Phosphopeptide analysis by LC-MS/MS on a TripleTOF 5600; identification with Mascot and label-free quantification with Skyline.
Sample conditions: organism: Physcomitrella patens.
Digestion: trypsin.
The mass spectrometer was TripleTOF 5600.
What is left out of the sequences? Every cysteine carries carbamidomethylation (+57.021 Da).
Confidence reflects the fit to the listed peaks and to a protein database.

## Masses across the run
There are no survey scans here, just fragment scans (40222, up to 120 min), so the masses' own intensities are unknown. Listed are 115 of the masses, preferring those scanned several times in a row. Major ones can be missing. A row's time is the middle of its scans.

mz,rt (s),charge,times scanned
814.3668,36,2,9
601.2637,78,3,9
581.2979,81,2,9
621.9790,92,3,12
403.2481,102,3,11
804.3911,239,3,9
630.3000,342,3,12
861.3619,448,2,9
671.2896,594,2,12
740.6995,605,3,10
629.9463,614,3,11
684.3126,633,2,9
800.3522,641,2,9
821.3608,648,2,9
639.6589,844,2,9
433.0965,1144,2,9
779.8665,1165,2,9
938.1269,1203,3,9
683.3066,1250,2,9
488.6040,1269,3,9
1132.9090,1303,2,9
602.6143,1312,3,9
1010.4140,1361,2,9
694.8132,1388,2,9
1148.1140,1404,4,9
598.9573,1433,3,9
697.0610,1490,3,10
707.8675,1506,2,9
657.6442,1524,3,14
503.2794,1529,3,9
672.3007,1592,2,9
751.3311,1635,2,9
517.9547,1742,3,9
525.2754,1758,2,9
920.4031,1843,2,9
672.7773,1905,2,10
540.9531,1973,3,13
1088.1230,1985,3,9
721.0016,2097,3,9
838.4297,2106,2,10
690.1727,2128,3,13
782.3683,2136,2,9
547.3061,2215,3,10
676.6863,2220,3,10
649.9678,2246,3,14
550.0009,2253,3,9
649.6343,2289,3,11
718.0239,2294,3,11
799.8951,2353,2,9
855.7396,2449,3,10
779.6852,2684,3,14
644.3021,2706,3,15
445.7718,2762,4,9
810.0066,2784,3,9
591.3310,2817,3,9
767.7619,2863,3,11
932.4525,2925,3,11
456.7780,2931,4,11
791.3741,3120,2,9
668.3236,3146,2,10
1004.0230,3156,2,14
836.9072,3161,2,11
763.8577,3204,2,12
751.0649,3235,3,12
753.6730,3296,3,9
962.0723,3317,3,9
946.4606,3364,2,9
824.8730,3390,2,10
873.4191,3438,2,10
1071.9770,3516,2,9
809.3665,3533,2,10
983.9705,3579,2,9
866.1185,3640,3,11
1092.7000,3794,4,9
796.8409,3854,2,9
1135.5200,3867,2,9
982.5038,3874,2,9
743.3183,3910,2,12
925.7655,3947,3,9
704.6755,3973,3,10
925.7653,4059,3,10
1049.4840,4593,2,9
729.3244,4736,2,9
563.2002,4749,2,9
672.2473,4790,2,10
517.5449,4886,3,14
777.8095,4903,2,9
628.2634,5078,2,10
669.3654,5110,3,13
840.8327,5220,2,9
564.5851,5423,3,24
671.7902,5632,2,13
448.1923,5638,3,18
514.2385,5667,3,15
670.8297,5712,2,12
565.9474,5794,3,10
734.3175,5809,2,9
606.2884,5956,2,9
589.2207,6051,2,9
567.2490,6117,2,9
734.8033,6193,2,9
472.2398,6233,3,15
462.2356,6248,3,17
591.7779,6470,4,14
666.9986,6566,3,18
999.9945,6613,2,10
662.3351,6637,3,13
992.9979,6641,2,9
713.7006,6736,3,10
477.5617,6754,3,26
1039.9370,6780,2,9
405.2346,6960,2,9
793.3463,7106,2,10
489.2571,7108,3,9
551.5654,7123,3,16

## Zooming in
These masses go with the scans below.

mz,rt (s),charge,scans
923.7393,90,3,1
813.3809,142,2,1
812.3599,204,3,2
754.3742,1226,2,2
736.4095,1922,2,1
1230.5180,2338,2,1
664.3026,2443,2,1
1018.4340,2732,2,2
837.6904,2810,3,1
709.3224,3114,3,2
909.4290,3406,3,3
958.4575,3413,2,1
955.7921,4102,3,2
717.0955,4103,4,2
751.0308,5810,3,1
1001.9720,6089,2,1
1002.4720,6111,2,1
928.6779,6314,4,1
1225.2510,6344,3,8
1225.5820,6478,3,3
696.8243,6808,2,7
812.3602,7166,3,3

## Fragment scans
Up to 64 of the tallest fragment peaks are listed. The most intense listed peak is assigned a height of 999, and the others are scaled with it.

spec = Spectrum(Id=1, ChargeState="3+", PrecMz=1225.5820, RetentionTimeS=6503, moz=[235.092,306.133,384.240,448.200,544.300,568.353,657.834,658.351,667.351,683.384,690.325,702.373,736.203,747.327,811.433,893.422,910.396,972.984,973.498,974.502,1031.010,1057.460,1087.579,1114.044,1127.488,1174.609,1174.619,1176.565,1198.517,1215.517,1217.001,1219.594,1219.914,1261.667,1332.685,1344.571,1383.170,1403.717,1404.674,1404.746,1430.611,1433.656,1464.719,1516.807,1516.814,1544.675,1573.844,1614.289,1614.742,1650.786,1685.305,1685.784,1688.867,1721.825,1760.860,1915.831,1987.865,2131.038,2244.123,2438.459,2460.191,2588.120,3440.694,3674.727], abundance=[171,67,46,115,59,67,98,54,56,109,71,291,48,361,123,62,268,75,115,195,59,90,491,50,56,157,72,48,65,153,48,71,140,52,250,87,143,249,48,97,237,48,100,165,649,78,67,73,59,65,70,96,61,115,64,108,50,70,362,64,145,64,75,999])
Leading candidate: RVQLADQYLSSAALGDANADAISQ(+0.98)GTFYGGGQAAASE, 70% or RVQLADQYLSSAALGDANADAISQGTFYGGGQAAASE as its M+1 isotope, 20%
Deamidation and a 13C precursor both add about 1 Da.
Fragment matches, taking the likeliest candidate: 235.09 y2; 306.13 y3; 384.24 b3; 448.20 y5; 544.30 b9^2; 568.35 b5; 657.83 b12-H2O^2; 683.38 b6; 702.37 b13^2; 747.33 y9; 811.43 b7; 910.40 y10; 972.98 b19^2; 974.50 b8; 1057.46 y11; 1087.58 b9; 1114.04 b22-NH3^2; 1174.62 b10; 1198.52 y13-NH3; 1215.52 y13; 1219.59 precursor-H2O^3; 1219.91 precursor-NH3^3; 1261.67 b11; 1332.69 b12; 1344.57 y14; 1383.17 b27^2; 1403.72 b13; 1464.72 b28^2; 1516.81 b14; 1544.68 y16; 1573.84 b15; 1614.29 b32^2; 1685.31 b34^2; 1688.87 b16; 1915.83 y20; 2131.04 b21; 2244.12 b22; 2460.19 b24; 2588.12 y28; 3440.69 b35; 3674.73 precursor

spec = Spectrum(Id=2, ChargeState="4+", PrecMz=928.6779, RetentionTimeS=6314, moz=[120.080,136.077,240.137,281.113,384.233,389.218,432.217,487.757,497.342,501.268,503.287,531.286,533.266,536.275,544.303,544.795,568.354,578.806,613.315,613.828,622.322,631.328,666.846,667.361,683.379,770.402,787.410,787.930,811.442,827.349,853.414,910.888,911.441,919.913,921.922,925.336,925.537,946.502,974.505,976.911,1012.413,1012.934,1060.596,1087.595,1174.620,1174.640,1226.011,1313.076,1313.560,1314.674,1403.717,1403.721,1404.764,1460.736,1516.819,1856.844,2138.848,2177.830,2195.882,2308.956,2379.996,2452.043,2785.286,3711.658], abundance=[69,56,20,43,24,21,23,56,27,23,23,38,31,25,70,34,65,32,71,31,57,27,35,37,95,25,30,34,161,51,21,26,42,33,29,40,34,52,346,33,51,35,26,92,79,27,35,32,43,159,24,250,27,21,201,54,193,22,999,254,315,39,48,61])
Leading candidate: RVQLADQYLSSAALGDANADAISQGTFYGGGQAAASE plus a calcium ion in place of two protons (+37.947 Da), site not determined, 40% or other, 60%
Fragment matches: 120.08 b2-NH3^2; 136.08 imm. Y; 384.23 b3; 487.76 b8^2; 544.30 b9^2; 568.35 b5; 578.81 b10-H2O^2; 622.32 b11-H2O^2; 631.33 b11^2; 666.85 b12^2; 683.38 b6; 787.41 b15^2; 811.44 b7; 946.50 a8; 974.51 b8; 1087.60 b9; 1174.62 b10; 1314.67 b12-H2O; 1403.72 b13; 1516.82 b14; 2138.85 y22; 2195.88 y23; 2308.96 y24; 2380.00 y25; 3711.66 precursor

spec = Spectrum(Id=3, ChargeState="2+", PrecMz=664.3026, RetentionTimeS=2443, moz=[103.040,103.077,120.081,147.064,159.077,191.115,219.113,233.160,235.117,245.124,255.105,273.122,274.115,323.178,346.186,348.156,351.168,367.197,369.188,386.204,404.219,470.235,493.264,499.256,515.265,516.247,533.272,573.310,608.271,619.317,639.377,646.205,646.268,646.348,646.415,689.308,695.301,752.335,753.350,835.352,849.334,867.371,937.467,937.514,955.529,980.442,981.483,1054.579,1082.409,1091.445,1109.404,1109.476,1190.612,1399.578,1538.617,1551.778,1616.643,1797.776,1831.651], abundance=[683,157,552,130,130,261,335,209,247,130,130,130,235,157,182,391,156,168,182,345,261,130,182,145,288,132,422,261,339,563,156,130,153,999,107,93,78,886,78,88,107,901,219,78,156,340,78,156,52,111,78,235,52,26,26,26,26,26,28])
Leading candidate: AFELDGSDFNGR, 99%
Fragment matches: 120.08 imm. F; 191.12 a2; 219.11 b2; 346.19 y3; 348.16 b3; 608.27 y5; 695.30 y6; 752.34 y7; 835.35 b8; 849.33 y8-H2O; 867.37 y8; 980.44 y9; 1109.48 y10

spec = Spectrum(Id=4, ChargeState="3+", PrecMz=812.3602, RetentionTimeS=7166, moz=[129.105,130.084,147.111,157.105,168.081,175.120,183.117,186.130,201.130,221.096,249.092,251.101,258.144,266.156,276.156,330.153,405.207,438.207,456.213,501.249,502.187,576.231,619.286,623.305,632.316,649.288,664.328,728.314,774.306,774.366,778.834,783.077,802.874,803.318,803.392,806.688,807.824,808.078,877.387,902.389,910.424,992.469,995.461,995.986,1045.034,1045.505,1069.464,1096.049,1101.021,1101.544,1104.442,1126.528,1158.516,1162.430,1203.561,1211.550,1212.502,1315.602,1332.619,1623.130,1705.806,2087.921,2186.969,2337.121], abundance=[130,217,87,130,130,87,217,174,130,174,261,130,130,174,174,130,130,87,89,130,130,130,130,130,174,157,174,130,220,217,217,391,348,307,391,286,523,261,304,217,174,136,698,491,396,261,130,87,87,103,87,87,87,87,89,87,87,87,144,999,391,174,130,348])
Leading candidate: M(+15.99)TVGNLTGSQSPNENYES(+79.97)VRR, 85% or M(+15.99)TVGNLTGSQS(+79.97)PNENYESVRR, 5%
Localization is not certain.
Fragment matches, taking the likeliest candidate: 175.12 y1; 221.10 a2; 249.09 b2; 258.14 TVG internal; 330.15 b3-H2O; 623.31 y10-H3PO4^2; 632.32 b6; 774.37 y13-H3PO4^2; 802.87 y14-H3PO4^2; 806.69 precursor-NH3^3; 902.39 y15^2; 1705.81 y15-H3PO4; 2087.92 y18

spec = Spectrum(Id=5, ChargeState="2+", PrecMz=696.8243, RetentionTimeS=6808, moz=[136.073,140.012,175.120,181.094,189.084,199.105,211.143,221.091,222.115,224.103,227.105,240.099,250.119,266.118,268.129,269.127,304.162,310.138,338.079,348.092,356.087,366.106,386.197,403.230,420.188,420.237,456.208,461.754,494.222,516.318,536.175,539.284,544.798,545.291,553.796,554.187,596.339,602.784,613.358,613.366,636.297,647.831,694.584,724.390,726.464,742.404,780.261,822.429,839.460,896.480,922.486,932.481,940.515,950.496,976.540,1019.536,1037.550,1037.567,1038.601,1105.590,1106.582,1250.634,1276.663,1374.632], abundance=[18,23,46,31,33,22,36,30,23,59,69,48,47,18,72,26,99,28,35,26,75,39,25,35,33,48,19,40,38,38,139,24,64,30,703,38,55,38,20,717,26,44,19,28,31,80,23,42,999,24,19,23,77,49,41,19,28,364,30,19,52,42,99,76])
Leading candidate: STS(+79.97)PTPEPLVER, 99%
Fragment matches: 175.12 y1; 189.08 b2; 211.14 PL internal; 227.11 PE internal; 304.16 y2; 338.08 b3-H2O; 356.09 b3; 366.11 TS(+79.97)P internal; 386.20 y3-NH3; 403.23 y3; 420.24 y7^2; 456.21 b5-H3PO4; 461.75 y8-H2O^2; 516.32 y4; 536.18 b5-H2O; 553.80 y10-H3PO4^2; 554.19 b5; 596.34 y5-NH3; 602.78 y10^2; 613.37 y5; 647.83 precursor-H3PO4^2; 724.39 y6-H2O; 742.40 y6; 822.43 y7-NH3; 839.46 y7; 922.49 y8-H2O; 940.52 y8; 1019.54 y9-H2O; 1037.57 y9; 1106.58 y10-H3PO4

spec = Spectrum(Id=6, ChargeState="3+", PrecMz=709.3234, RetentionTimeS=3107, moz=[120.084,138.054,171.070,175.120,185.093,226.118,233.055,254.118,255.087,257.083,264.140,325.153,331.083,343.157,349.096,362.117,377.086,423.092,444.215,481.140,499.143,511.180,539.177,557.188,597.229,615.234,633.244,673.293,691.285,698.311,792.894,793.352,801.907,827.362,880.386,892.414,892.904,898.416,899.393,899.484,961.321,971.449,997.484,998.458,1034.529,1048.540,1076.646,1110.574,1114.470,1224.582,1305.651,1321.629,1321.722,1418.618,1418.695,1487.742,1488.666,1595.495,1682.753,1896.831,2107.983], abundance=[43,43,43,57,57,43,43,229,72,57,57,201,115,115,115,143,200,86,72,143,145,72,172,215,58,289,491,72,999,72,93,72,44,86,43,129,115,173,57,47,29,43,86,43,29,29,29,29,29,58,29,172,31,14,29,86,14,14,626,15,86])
Leading candidate: (+42.01)-AASATPPS(+79.97)PGGLVAEEQHER, 99%
Fragment matches: 175.12 y1; 185.09 b2; 254.12 b3-H2O; 325.15 b4-H2O; 343.16 b4; 444.22 b5; 698.31 y5; 792.89 y15-H3PO4^2; 793.35 y14^2; 827.36 y6; 880.39 y7-H2O; 892.41 y16^2; 898.42 y7; 971.45 y18^2; 997.48 y8; 998.46 y19-NH3^2; 1110.57 y9; 1224.58 y11; 1321.63 y12; 1487.74 y14-H3PO4; 1488.67 y13; 1682.75 y15

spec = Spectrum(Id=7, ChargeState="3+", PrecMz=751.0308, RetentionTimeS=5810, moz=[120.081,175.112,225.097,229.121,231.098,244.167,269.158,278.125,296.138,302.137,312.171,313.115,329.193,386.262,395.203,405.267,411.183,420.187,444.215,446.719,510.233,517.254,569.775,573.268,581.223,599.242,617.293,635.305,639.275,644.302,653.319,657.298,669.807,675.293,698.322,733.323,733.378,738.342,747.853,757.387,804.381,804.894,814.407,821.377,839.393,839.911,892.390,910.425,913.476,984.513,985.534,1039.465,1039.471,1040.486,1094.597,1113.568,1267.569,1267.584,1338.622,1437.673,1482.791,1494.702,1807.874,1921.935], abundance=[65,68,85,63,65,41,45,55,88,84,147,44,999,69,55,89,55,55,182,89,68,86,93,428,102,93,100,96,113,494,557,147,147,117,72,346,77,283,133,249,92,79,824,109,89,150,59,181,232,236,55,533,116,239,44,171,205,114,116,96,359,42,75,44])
Leading candidate: SHAVDEVTAEVEAVGLAEDPGR, 99%
Fragment matches: 225.10 b2; 278.13 b3-H2O; 296.14 b3; 302.14 TAE internal; 312.17 y3-NH3; 329.19 y3; 395.20 b4; 444.22 y4; 446.72 b9-H2O^2; 510.23 b5; 569.78 b11^2; 573.27 y5; 639.28 b6; 644.30 y6; 669.81 b13^2; 738.34 b7; 747.85 b15^2; 757.39 y7; 814.41 y8; 821.38 b8-H2O; 839.39 b8; 839.91 b17^2; 910.43 b9; 913.48 y9; 984.51 y10; 1039.47 b10; 1113.57 y11; 1267.58 b12; 1338.62 b13; 1437.67 b14; 1494.70 b15; 1807.87 b18

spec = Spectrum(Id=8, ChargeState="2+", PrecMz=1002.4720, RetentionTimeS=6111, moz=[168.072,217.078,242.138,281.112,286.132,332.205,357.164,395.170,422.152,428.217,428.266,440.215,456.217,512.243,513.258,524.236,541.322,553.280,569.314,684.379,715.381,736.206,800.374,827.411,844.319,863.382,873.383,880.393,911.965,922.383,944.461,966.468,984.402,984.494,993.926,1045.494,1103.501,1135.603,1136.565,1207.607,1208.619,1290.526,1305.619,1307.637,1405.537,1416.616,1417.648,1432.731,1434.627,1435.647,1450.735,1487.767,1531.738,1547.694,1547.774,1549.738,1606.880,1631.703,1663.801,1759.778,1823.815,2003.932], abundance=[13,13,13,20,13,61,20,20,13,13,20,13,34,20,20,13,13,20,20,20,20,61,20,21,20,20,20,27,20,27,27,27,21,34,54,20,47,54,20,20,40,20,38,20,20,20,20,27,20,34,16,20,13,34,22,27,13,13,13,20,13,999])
Leading candidate: NANGVIETTYDTLSS(+79.97)LPK as its M+1 isotope, 25% or NANGVIETTYDTLS(+79.97)SLPK as its M+1 isotope, 15% or NANGVIETTYDT(+79.97)LSSLPK as its M+1 isotope, 10% or other, 50%
Localization is not certain.
Fragment matches, taking the likeliest candidate: 456.22 b5; 569.31 b6; 1045.49 b10-H2O; 1103.50 y9; 1207.61 y11-H3PO4; 1208.62 y11-H3PO4 isotope; 1305.62 y11; 1416.62 y12-H2O; 1434.63 y12; 1547.69 y13; 1759.78 b16

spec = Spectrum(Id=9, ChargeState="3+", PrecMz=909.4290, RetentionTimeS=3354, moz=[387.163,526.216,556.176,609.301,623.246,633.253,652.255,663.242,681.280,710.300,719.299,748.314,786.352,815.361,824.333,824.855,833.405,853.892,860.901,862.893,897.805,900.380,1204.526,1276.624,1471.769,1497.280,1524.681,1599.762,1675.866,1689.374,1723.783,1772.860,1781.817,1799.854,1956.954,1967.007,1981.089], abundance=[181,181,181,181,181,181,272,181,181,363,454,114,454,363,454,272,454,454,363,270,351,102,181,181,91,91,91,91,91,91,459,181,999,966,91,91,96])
Leading candidate: not identified

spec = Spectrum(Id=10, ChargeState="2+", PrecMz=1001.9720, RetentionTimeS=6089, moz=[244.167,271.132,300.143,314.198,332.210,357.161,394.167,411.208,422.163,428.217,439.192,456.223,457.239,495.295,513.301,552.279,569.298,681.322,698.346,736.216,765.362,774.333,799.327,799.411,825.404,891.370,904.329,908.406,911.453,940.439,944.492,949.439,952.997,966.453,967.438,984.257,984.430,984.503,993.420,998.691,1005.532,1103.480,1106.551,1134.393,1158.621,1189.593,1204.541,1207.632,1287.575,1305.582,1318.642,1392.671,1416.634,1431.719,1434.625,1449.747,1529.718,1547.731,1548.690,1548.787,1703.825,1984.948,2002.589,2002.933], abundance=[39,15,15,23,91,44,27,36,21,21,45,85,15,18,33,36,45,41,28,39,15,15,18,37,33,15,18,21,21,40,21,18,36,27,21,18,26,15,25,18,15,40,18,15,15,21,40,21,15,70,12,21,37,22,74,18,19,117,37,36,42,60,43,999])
Leading candidate: NANGVIETTYDTLSS(+79.97)LPK, 65% or NANGVIETTYDTLS(+79.97)SLPK, 30%
Localization is not certain.
Fragment matches, taking the likeliest candidate: 244.17 y2; 439.19 b5-NH3; 456.22 b5; 513.30 y5-H3PO4; 552.28 b6-NH3; 569.30 b6; 681.32 b7-NH3; 698.35 b7; 765.36 y13-H2O^2; 825.40 y7; 940.44 y8; 953.00 precursor-H3PO4^2; 1005.53 y9-H3PO4; 1106.55 y10-H3PO4; 1204.54 y10; 1207.63 y11-H3PO4; 1287.58 y11-H2O; 1305.58 y11; 1392.67 b13; 1416.63 y12-H2O; 1434.63 y12; 1449.75 y13-H3PO4; 1529.72 y13-H2O; 1547.73 y13; 1548.69 b15-H3PO4; 1548.79 y14-H3PO4; 1703.83 y15; 2002.93 precursor

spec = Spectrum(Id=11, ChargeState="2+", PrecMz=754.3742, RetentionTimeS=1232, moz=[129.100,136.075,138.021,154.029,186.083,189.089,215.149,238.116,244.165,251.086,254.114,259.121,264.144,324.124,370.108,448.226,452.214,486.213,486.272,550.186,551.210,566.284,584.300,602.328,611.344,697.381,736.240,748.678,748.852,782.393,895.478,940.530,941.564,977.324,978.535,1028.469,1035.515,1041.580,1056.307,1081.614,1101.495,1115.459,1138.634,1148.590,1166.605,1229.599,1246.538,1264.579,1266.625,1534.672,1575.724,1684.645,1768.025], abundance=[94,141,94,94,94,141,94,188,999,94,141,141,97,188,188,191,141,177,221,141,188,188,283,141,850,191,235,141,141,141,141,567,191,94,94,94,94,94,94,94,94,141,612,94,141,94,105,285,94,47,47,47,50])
Leading candidate: STT(+79.97)PTPTGSGLAIPK, 85% or other, 15%
Fragment matches: 129.10 y1-H2O; 189.09 b2; 244.17 y2; 370.11 b3; 550.19 b5-H2O; 611.34 y13-H3PO4^2; 940.53 y10; 1041.58 y11; 1138.63 y12; 1166.61 b13-H3PO4; 1264.58 b13

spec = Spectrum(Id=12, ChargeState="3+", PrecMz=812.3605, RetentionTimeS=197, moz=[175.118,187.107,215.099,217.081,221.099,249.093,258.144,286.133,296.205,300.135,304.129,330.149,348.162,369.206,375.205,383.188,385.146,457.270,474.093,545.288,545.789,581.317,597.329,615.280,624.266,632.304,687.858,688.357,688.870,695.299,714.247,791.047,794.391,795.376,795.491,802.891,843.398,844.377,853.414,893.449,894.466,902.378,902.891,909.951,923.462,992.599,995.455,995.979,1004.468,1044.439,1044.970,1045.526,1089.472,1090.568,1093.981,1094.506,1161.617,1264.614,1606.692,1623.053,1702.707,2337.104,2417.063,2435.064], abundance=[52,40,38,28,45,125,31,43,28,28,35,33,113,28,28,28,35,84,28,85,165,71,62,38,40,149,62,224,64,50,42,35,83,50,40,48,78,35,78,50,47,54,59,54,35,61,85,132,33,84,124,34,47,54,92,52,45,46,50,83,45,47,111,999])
The same precursor as scan 4, but 116 min earlier. A modification may sit on another residue here, which would move the fragments between the two sites. The peaks in common include scan 4's b2, b6, y1 and y15^2.
Leading candidate: M(+15.99)TVGNLTGSQS(+79.97)PNENYESVRR, 70% or M(+15.99)TVGNLTGS(+79.97)QSPNENYESVRR, 10% or M(+15.99)TVGNLTGSQSPNENYES(+79.97)VRR, 5% or other, 15%
Localization is not certain.
Fragment matches, taking the likeliest candidate: 175.12 y1; 221.10 a2; 249.09 b2; 258.14 TVG internal; 330.15 b3-H2O; 348.16 b3; 615.28 b6-NH3; 632.30 b6; 902.38 y15^2; 909.95 y16-H3PO4^2; 923.46 y7; 995.46 y18-H3PO4^2; 1044.44 y18^2; 1093.98 y19^2; 1702.71 y14; 2435.06 precursor

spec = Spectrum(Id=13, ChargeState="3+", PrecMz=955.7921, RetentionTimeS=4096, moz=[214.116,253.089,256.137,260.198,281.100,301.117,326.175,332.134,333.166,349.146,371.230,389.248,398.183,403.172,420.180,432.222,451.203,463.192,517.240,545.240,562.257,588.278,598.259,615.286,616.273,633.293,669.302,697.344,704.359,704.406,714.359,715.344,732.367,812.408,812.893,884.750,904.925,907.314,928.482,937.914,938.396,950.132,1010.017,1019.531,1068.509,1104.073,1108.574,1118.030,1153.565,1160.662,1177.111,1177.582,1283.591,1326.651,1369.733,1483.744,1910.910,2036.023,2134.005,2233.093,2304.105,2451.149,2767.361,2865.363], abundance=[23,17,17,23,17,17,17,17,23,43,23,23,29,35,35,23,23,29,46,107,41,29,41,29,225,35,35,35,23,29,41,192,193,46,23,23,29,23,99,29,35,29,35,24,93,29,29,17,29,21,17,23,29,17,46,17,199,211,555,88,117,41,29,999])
Leading candidate: GGVSNFAVPDLSGT(+79.97)NGQGAKPFSHAEIK, 55% or GGVSNFAVPDLS(+79.97)GTNGQGAKPFSHAEIK, 35%
Localization is not certain.
Fragment matches, taking the likeliest candidate: 214.12 b3; 260.20 y2; 371.23 y3-H2O; 432.22 NFAV internal; 545.24 b6-NH3; 562.26 b6; 615.29 b7-H2O; 616.27 b7-NH3; 633.29 b7; 669.30 PFSHAE internal; 714.36 b8-H2O; 715.34 b8-NH3; 732.37 b8; 812.41 b9-NH3; 884.75 y25^3; 904.93 y17^2; 928.48 y8; 950.13 precursor-NH3^3; 1177.11 y23-H3PO4^2; 1326.65 y25^2; 1369.73 y13; 1483.74 y14; 2036.02 y20-H3PO4; 2134.01 y20; 2233.09 y21; 2304.11 y22; 2451.15 y23; 2865.36 precursor

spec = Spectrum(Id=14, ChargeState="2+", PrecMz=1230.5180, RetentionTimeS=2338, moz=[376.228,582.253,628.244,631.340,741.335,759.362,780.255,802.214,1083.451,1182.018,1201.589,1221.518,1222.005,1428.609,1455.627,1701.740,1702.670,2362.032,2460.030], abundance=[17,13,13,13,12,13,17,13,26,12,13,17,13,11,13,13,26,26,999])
Leading candidate: GSGEDSLLSADESES(+79.97)PTSGLNAEK, 40% or GSGEDSLLSADESESPTS(+79.97)GLNAEK, 5% or GSGEDSLLSADES(+79.97)ESPTSGLNAEK, 5% or other, 50%
Localization is not certain.
Fragment matches, taking the likeliest candidate: 631.34 y6; 741.34 b8-H2O; 759.36 b8; 1083.45 y10; 1201.59 y12-H3PO4; 1221.52 precursor-H2O^2; 1222.01 precursor-NH3^2; 1428.61 y13; 2460.03 precursor

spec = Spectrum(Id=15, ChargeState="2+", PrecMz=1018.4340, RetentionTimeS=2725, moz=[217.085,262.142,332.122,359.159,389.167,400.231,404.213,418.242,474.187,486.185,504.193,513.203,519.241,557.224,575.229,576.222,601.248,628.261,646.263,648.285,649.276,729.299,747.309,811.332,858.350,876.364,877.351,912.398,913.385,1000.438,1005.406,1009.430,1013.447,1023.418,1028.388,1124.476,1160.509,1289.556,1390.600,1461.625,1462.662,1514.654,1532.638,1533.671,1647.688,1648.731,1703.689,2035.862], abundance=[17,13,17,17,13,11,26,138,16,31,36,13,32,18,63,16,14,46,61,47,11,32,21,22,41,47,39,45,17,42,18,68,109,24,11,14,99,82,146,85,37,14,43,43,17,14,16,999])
Leading candidate: ATDTDAATEFTTYEDAADK, 99%
Fragment matches: 262.14 y2; 389.17 b4; 404.21 y4; 486.19 b5-H2O; 504.19 b5; 519.24 y5; 557.22 b6-H2O; 575.23 b6; 628.26 b7-H2O; 646.26 b7; 648.29 y6; 729.30 b8-H2O; 747.31 b8; 811.33 y7; 858.35 b9-H2O; 876.36 b9; 912.40 y8; 1005.41 b10-H2O; 1009.43 precursor-H2O^2; 1013.45 y9; 1023.42 b10; 1124.48 b11; 1160.51 y10; 1289.56 y11; 1390.60 y12; 1461.63 y13; 1514.65 y14-H2O; 1647.69 y15; 1703.69 b16; 2035.86 precursor

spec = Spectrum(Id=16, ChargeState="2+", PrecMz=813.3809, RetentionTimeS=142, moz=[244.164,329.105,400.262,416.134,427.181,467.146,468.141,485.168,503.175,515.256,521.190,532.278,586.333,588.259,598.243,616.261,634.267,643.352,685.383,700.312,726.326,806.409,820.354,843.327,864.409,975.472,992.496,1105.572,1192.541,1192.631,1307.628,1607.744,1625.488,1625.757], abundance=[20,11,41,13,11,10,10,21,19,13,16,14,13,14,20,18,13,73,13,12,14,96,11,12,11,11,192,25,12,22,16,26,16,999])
Leading candidate: SSGSDSIWYGADRPK, 99%
Fragment matches: 244.16 y2; 400.26 y3; 416.13 b5-H2O; 503.18 b6-H2O; 521.19 b6; 586.33 y5; 616.26 b7-H2O; 634.27 b7; 643.35 y6; 806.41 y7; 820.35 b8; 975.47 y8-NH3; 992.50 y8; 1105.57 y9; 1192.63 y10; 1307.63 y11; 1625.76 precursor

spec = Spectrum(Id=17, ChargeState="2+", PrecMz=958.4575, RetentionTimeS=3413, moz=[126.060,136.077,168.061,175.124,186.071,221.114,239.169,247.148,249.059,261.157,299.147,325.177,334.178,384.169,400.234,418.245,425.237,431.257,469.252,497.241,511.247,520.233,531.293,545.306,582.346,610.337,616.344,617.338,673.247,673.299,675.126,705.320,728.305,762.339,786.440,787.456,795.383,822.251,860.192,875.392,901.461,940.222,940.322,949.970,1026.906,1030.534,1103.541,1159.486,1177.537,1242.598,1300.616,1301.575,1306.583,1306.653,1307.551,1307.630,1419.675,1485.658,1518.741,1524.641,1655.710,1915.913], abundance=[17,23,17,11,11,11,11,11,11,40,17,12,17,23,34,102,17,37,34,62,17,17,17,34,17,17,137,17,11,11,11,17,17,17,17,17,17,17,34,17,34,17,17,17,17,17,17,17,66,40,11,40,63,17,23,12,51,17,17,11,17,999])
Leading candidate: IGYYIEM(+15.99)EDAVANAVNK, 99%
Fragment matches: 136.08 imm. Y; 261.16 y2; 334.18 b3; 431.26 y4; 497.24 b4; 545.31 y5; 616.34 y6; 786.44 y8; 901.46 y9; 1030.53 y10; 1177.54 y11; 1242.60 y12-CH4SO; 1306.58 y12; 1419.68 y13; 1485.66 b13; 1518.74 y14-CH4SO; 1915.91 precursor

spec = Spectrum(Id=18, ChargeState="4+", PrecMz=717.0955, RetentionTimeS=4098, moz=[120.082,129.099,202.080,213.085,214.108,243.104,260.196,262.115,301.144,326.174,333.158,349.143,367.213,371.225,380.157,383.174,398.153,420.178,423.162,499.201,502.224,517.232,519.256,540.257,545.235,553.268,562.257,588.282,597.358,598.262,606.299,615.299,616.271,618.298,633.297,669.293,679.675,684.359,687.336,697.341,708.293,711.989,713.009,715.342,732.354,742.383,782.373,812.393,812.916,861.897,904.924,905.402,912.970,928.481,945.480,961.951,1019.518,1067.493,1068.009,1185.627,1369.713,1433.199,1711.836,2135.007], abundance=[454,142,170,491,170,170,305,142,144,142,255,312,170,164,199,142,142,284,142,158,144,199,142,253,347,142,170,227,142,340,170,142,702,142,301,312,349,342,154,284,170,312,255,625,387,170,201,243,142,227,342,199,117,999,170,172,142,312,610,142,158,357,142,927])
Leading candidate: GGVSNFAVPDLS(+79.97)GTNGQGAKPFSHAEIK, 80% or GGVSNFAVPDLSGT(+79.97)NGQGAKPFSHAEIK, 10%
Localization is not certain.
Fragment matches, taking the likeliest candidate: 120.08 imm. F; 260.20 y2; 301.14 b4; 371.23 y3-H2O; 540.26 PFSHA internal; 545.24 b6-NH3; 562.26 b6; 616.27 b7-NH3; 633.30 b7; 669.29 PFSHAE internal; 684.36 y6; 711.99 y20^3; 715.34 b8-NH3; 732.35 b8; 742.38 y14^2; 812.39 b9-NH3; 904.92 y17^2; 928.48 y8; 1067.49 y20^2; 1369.71 y13

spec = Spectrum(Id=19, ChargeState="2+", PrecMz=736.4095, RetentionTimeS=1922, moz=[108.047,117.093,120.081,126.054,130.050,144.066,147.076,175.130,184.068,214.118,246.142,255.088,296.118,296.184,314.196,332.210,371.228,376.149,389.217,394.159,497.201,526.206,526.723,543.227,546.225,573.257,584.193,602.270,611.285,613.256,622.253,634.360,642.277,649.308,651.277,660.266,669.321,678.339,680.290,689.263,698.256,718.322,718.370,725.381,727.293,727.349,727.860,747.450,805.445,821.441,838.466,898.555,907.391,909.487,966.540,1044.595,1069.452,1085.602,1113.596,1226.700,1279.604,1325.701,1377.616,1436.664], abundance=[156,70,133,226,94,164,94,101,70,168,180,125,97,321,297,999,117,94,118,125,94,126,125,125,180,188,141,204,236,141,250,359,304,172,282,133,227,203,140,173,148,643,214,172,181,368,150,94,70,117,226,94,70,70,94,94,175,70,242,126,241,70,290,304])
Leading candidate: NVVDPSLIAGFIVQ, 99%
Fragment matches: 120.08 imm. F; 130.05 y1-NH3; 147.08 y1; 214.12 b2; 246.14 y2; 634.36 y6; 725.38 b7; 747.45 y7; 821.44 b8-NH3; 838.47 b8; 909.49 b9; 966.54 b10; 1044.60 y10; 1085.60 a11; 1113.60 b11; 1226.70 b12

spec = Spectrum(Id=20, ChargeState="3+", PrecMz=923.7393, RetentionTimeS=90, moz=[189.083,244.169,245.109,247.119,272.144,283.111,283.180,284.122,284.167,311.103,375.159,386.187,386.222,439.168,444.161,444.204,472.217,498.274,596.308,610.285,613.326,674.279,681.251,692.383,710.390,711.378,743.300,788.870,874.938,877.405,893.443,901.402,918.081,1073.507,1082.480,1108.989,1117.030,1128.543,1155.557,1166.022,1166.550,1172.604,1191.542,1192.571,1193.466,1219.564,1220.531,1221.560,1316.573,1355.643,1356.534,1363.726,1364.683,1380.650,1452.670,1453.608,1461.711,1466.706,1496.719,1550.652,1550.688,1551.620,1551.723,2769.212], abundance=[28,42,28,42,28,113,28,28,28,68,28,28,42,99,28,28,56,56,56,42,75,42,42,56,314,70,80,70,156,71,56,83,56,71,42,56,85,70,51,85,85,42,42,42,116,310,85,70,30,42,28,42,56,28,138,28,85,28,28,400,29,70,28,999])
Leading candidate: M(+15.99)YQGGAGGERPVPPYGGSDS(+79.97)PPSGAGPK, 70% or M(+15.99)YQGGAGGERPVPPYGGS(+79.97)DSPPSGAGPK, 20%
Localization is not certain.
Fragment matches, taking the likeliest candidate: 244.17 y2; 283.11 a2; 311.10 b2; 439.17 b3; 472.22 PPYGG internal; 498.27 y6-H2O; 596.31 y7-NH3; 610.29 b12^2; 613.33 y7; 692.38 y8-H2O; 710.39 y8; 788.87 b15^2; 1108.99 y23^2; 1117.03 y25-H3PO4^2; 1155.56 b12-CH4SO; 1166.02 y25^2; 1193.47 y13; 1219.56 b12; 1221.56 y26-NH3^2; 1355.64 y15-H3PO4; 1356.53 y14; 1452.67 y16-H3PO4; 1453.61 y15; 1550.65 y16; 1551.72 y17-H3PO4; 2769.21 precursor

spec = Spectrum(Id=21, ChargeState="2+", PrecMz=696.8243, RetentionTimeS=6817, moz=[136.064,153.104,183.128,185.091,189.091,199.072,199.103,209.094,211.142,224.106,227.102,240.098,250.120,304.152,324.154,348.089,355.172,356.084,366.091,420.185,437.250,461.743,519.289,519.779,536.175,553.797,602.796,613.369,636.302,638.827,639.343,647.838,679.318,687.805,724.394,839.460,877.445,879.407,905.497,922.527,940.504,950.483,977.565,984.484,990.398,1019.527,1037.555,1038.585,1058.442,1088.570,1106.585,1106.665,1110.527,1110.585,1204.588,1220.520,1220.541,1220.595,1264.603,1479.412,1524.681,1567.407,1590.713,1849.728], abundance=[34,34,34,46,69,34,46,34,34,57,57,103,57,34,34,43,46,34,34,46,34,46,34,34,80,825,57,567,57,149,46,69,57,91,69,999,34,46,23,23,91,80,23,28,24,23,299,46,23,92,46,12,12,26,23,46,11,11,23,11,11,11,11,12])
Same precursor as scan 5 and at about the same time. The peaks in common include scan 5's b3, y5, y7, y8, y9 and y10^2.
Leading candidate: STS(+79.97)PTPEPLVER, 90%
Fragment matches: 211.14 PL internal; 227.10 PE internal; 324.15 PEP internal; 356.08 b3; 519.29 y9^2; 536.18 b5-H2O; 553.80 y10-H3PO4^2; 602.80 y10^2; 613.37 y5; 647.84 precursor-H3PO4^2; 687.81 precursor-H2O^2; 724.39 y6-H2O; 839.46 y7; 940.50 y8; 1037.56 y9; 1106.59 y10-H3PO4

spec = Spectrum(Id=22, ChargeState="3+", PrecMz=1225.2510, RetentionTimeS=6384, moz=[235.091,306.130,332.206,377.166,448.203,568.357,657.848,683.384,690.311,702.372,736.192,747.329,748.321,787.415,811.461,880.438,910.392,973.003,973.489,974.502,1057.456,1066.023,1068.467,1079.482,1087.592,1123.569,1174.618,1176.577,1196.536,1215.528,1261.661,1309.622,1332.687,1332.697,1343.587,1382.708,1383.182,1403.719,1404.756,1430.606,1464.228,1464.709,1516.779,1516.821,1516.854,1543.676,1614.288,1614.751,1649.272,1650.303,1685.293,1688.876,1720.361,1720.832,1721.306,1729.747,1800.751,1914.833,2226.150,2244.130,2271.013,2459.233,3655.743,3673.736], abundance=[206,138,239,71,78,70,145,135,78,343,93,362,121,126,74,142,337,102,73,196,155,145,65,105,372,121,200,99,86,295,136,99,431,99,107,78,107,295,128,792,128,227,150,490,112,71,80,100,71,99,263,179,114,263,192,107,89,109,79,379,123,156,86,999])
Leading candidate: RVQLADQYLSSAALGDANADAISQGTFYGGGQAAASE, 99%
Fragment matches: 235.09 y2; 306.13 y3; 377.17 y4; 448.20 y5; 568.36 b5; 657.85 b12-H2O^2; 683.38 b6; 690.31 y8; 702.37 b13^2; 747.33 y9; 787.42 b15^2; 880.44 b17^2; 910.39 y10; 973.00 b19^2; 974.50 b8; 1057.46 y11; 1066.02 b21^2; 1087.59 b9; 1174.62 b10; 1215.53 y13; 1261.66 b11; 1332.69 b12; 1343.59 y14; 1403.72 b13; 1430.61 y15; 1464.23 b28^2; 1516.82 b14; 1543.68 y16; 1614.75 y17; 1649.27 b33^2; 1688.88 b16; 1720.36 b35^2; 1729.75 y18; 1914.83 y20; 2226.15 b22-H2O; 2244.13 b22; 2271.01 y24; 2459.23 b24; 3673.74 precursor

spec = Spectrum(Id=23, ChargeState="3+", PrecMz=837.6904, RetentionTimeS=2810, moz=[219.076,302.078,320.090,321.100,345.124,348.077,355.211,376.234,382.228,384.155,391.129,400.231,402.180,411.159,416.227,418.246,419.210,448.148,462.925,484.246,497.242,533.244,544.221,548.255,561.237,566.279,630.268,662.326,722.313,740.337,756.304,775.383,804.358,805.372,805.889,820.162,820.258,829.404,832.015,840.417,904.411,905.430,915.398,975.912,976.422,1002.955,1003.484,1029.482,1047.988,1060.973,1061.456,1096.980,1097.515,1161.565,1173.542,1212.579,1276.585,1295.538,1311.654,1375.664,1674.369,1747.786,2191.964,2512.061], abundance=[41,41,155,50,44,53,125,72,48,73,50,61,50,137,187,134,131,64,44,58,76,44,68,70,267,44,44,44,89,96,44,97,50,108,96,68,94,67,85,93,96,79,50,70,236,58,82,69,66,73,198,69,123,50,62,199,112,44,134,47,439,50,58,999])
Leading candidate: GDM(+15.99)AGLSSS(+79.97)PHVDGSLENLEPM(+15.99)R, 75% or GDM(+15.99)AGLSS(+79.97)SPHVDGSLENLEPM(+15.99)R, 15% or GDM(+15.99)AGLS(+79.97)SSPHVDGSLENLEPM(+15.99)R, 10%
Localization is not certain.
Fragment matches, taking the likeliest candidate: 302.08 b3-H2O; 320.09 b3; 355.21 y3-CH4SO; 384.16 b5-CH4SO; 391.13 b4; 402.18 y3-NH3; 419.21 y3; 448.15 b5; 533.24 a6; 548.26 y4; 561.24 b6; 775.38 y6; 805.37 y14^2; 832.02 precursor-NH3^3; 904.41 y7; 975.91 y17^2; 1060.97 y19^2; 1161.57 y10; 1276.59 y11; 1311.65 y12-CH4SO; 1375.66 y12; 2191.96 y20

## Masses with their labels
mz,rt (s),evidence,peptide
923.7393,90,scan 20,M(+15.99)YQGGAGGERPVPPYGGSDS(+79.97)PPSGAGPK (site uncertain)
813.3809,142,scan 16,SSGSDSIWYGADRPK
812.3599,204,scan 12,M(+15.99)TVGNLTGSQS(+79.97)PNENYESVRR (site uncertain)
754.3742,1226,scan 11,STT(+79.97)PTPTGSGLAIPK
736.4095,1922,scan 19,NVVDPSLIAGFIVQ
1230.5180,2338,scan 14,GSGEDSLLSADESES(+79.97)PTSGLNAEK (only a guess)
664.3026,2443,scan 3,AFELDGSDFNGR
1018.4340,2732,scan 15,ATDTDAATEFTTYEDAADK
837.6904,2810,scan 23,GDM(+15.99)AGLSSS(+79.97)PHVDGSLENLEPM(+15.99)R (site uncertain)
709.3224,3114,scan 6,(+42.01)-AASATPPS(+79.97)PGGLVAEEQHER
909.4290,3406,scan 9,no label
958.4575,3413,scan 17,IGYYIEM(+15.99)EDAVANAVNK
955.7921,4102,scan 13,GGVSNFAVPDLSGT(+79.97)NGQGAKPFSHAEIK (site uncertain)
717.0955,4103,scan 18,GGVSNFAVPDLS(+79.97)GTNGQGAKPFSHAEIK (site uncertain)
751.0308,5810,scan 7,SHAVDEVTAEVEAVGLAEDPGR
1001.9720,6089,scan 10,NANGVIETTYDTLSS(+79.97)LPK (site uncertain)
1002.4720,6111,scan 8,NANGVIETTYDTLSS(+79.97)LPK as its M+1 isotope (only a guess)
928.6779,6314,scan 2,RVQLADQYLSSAALGDANADAISQGTFYGGGQAAASE + a calcium ion in place of two protons (+37.947 Da) (site open) (only a guess)
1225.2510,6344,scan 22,RVQLADQYLSSAALGDANADAISQGTFYGGGQAAASE
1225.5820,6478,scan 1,RVQLADQYLSSAALGDANADAISQ(+0.98)GTFYGGGQAAASE (uncertain)
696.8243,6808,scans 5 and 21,STS(+79.97)PTPEPLVER
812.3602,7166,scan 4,M(+15.99)TVGNLTGSQSPNENYES(+79.97)VRR (site uncertain)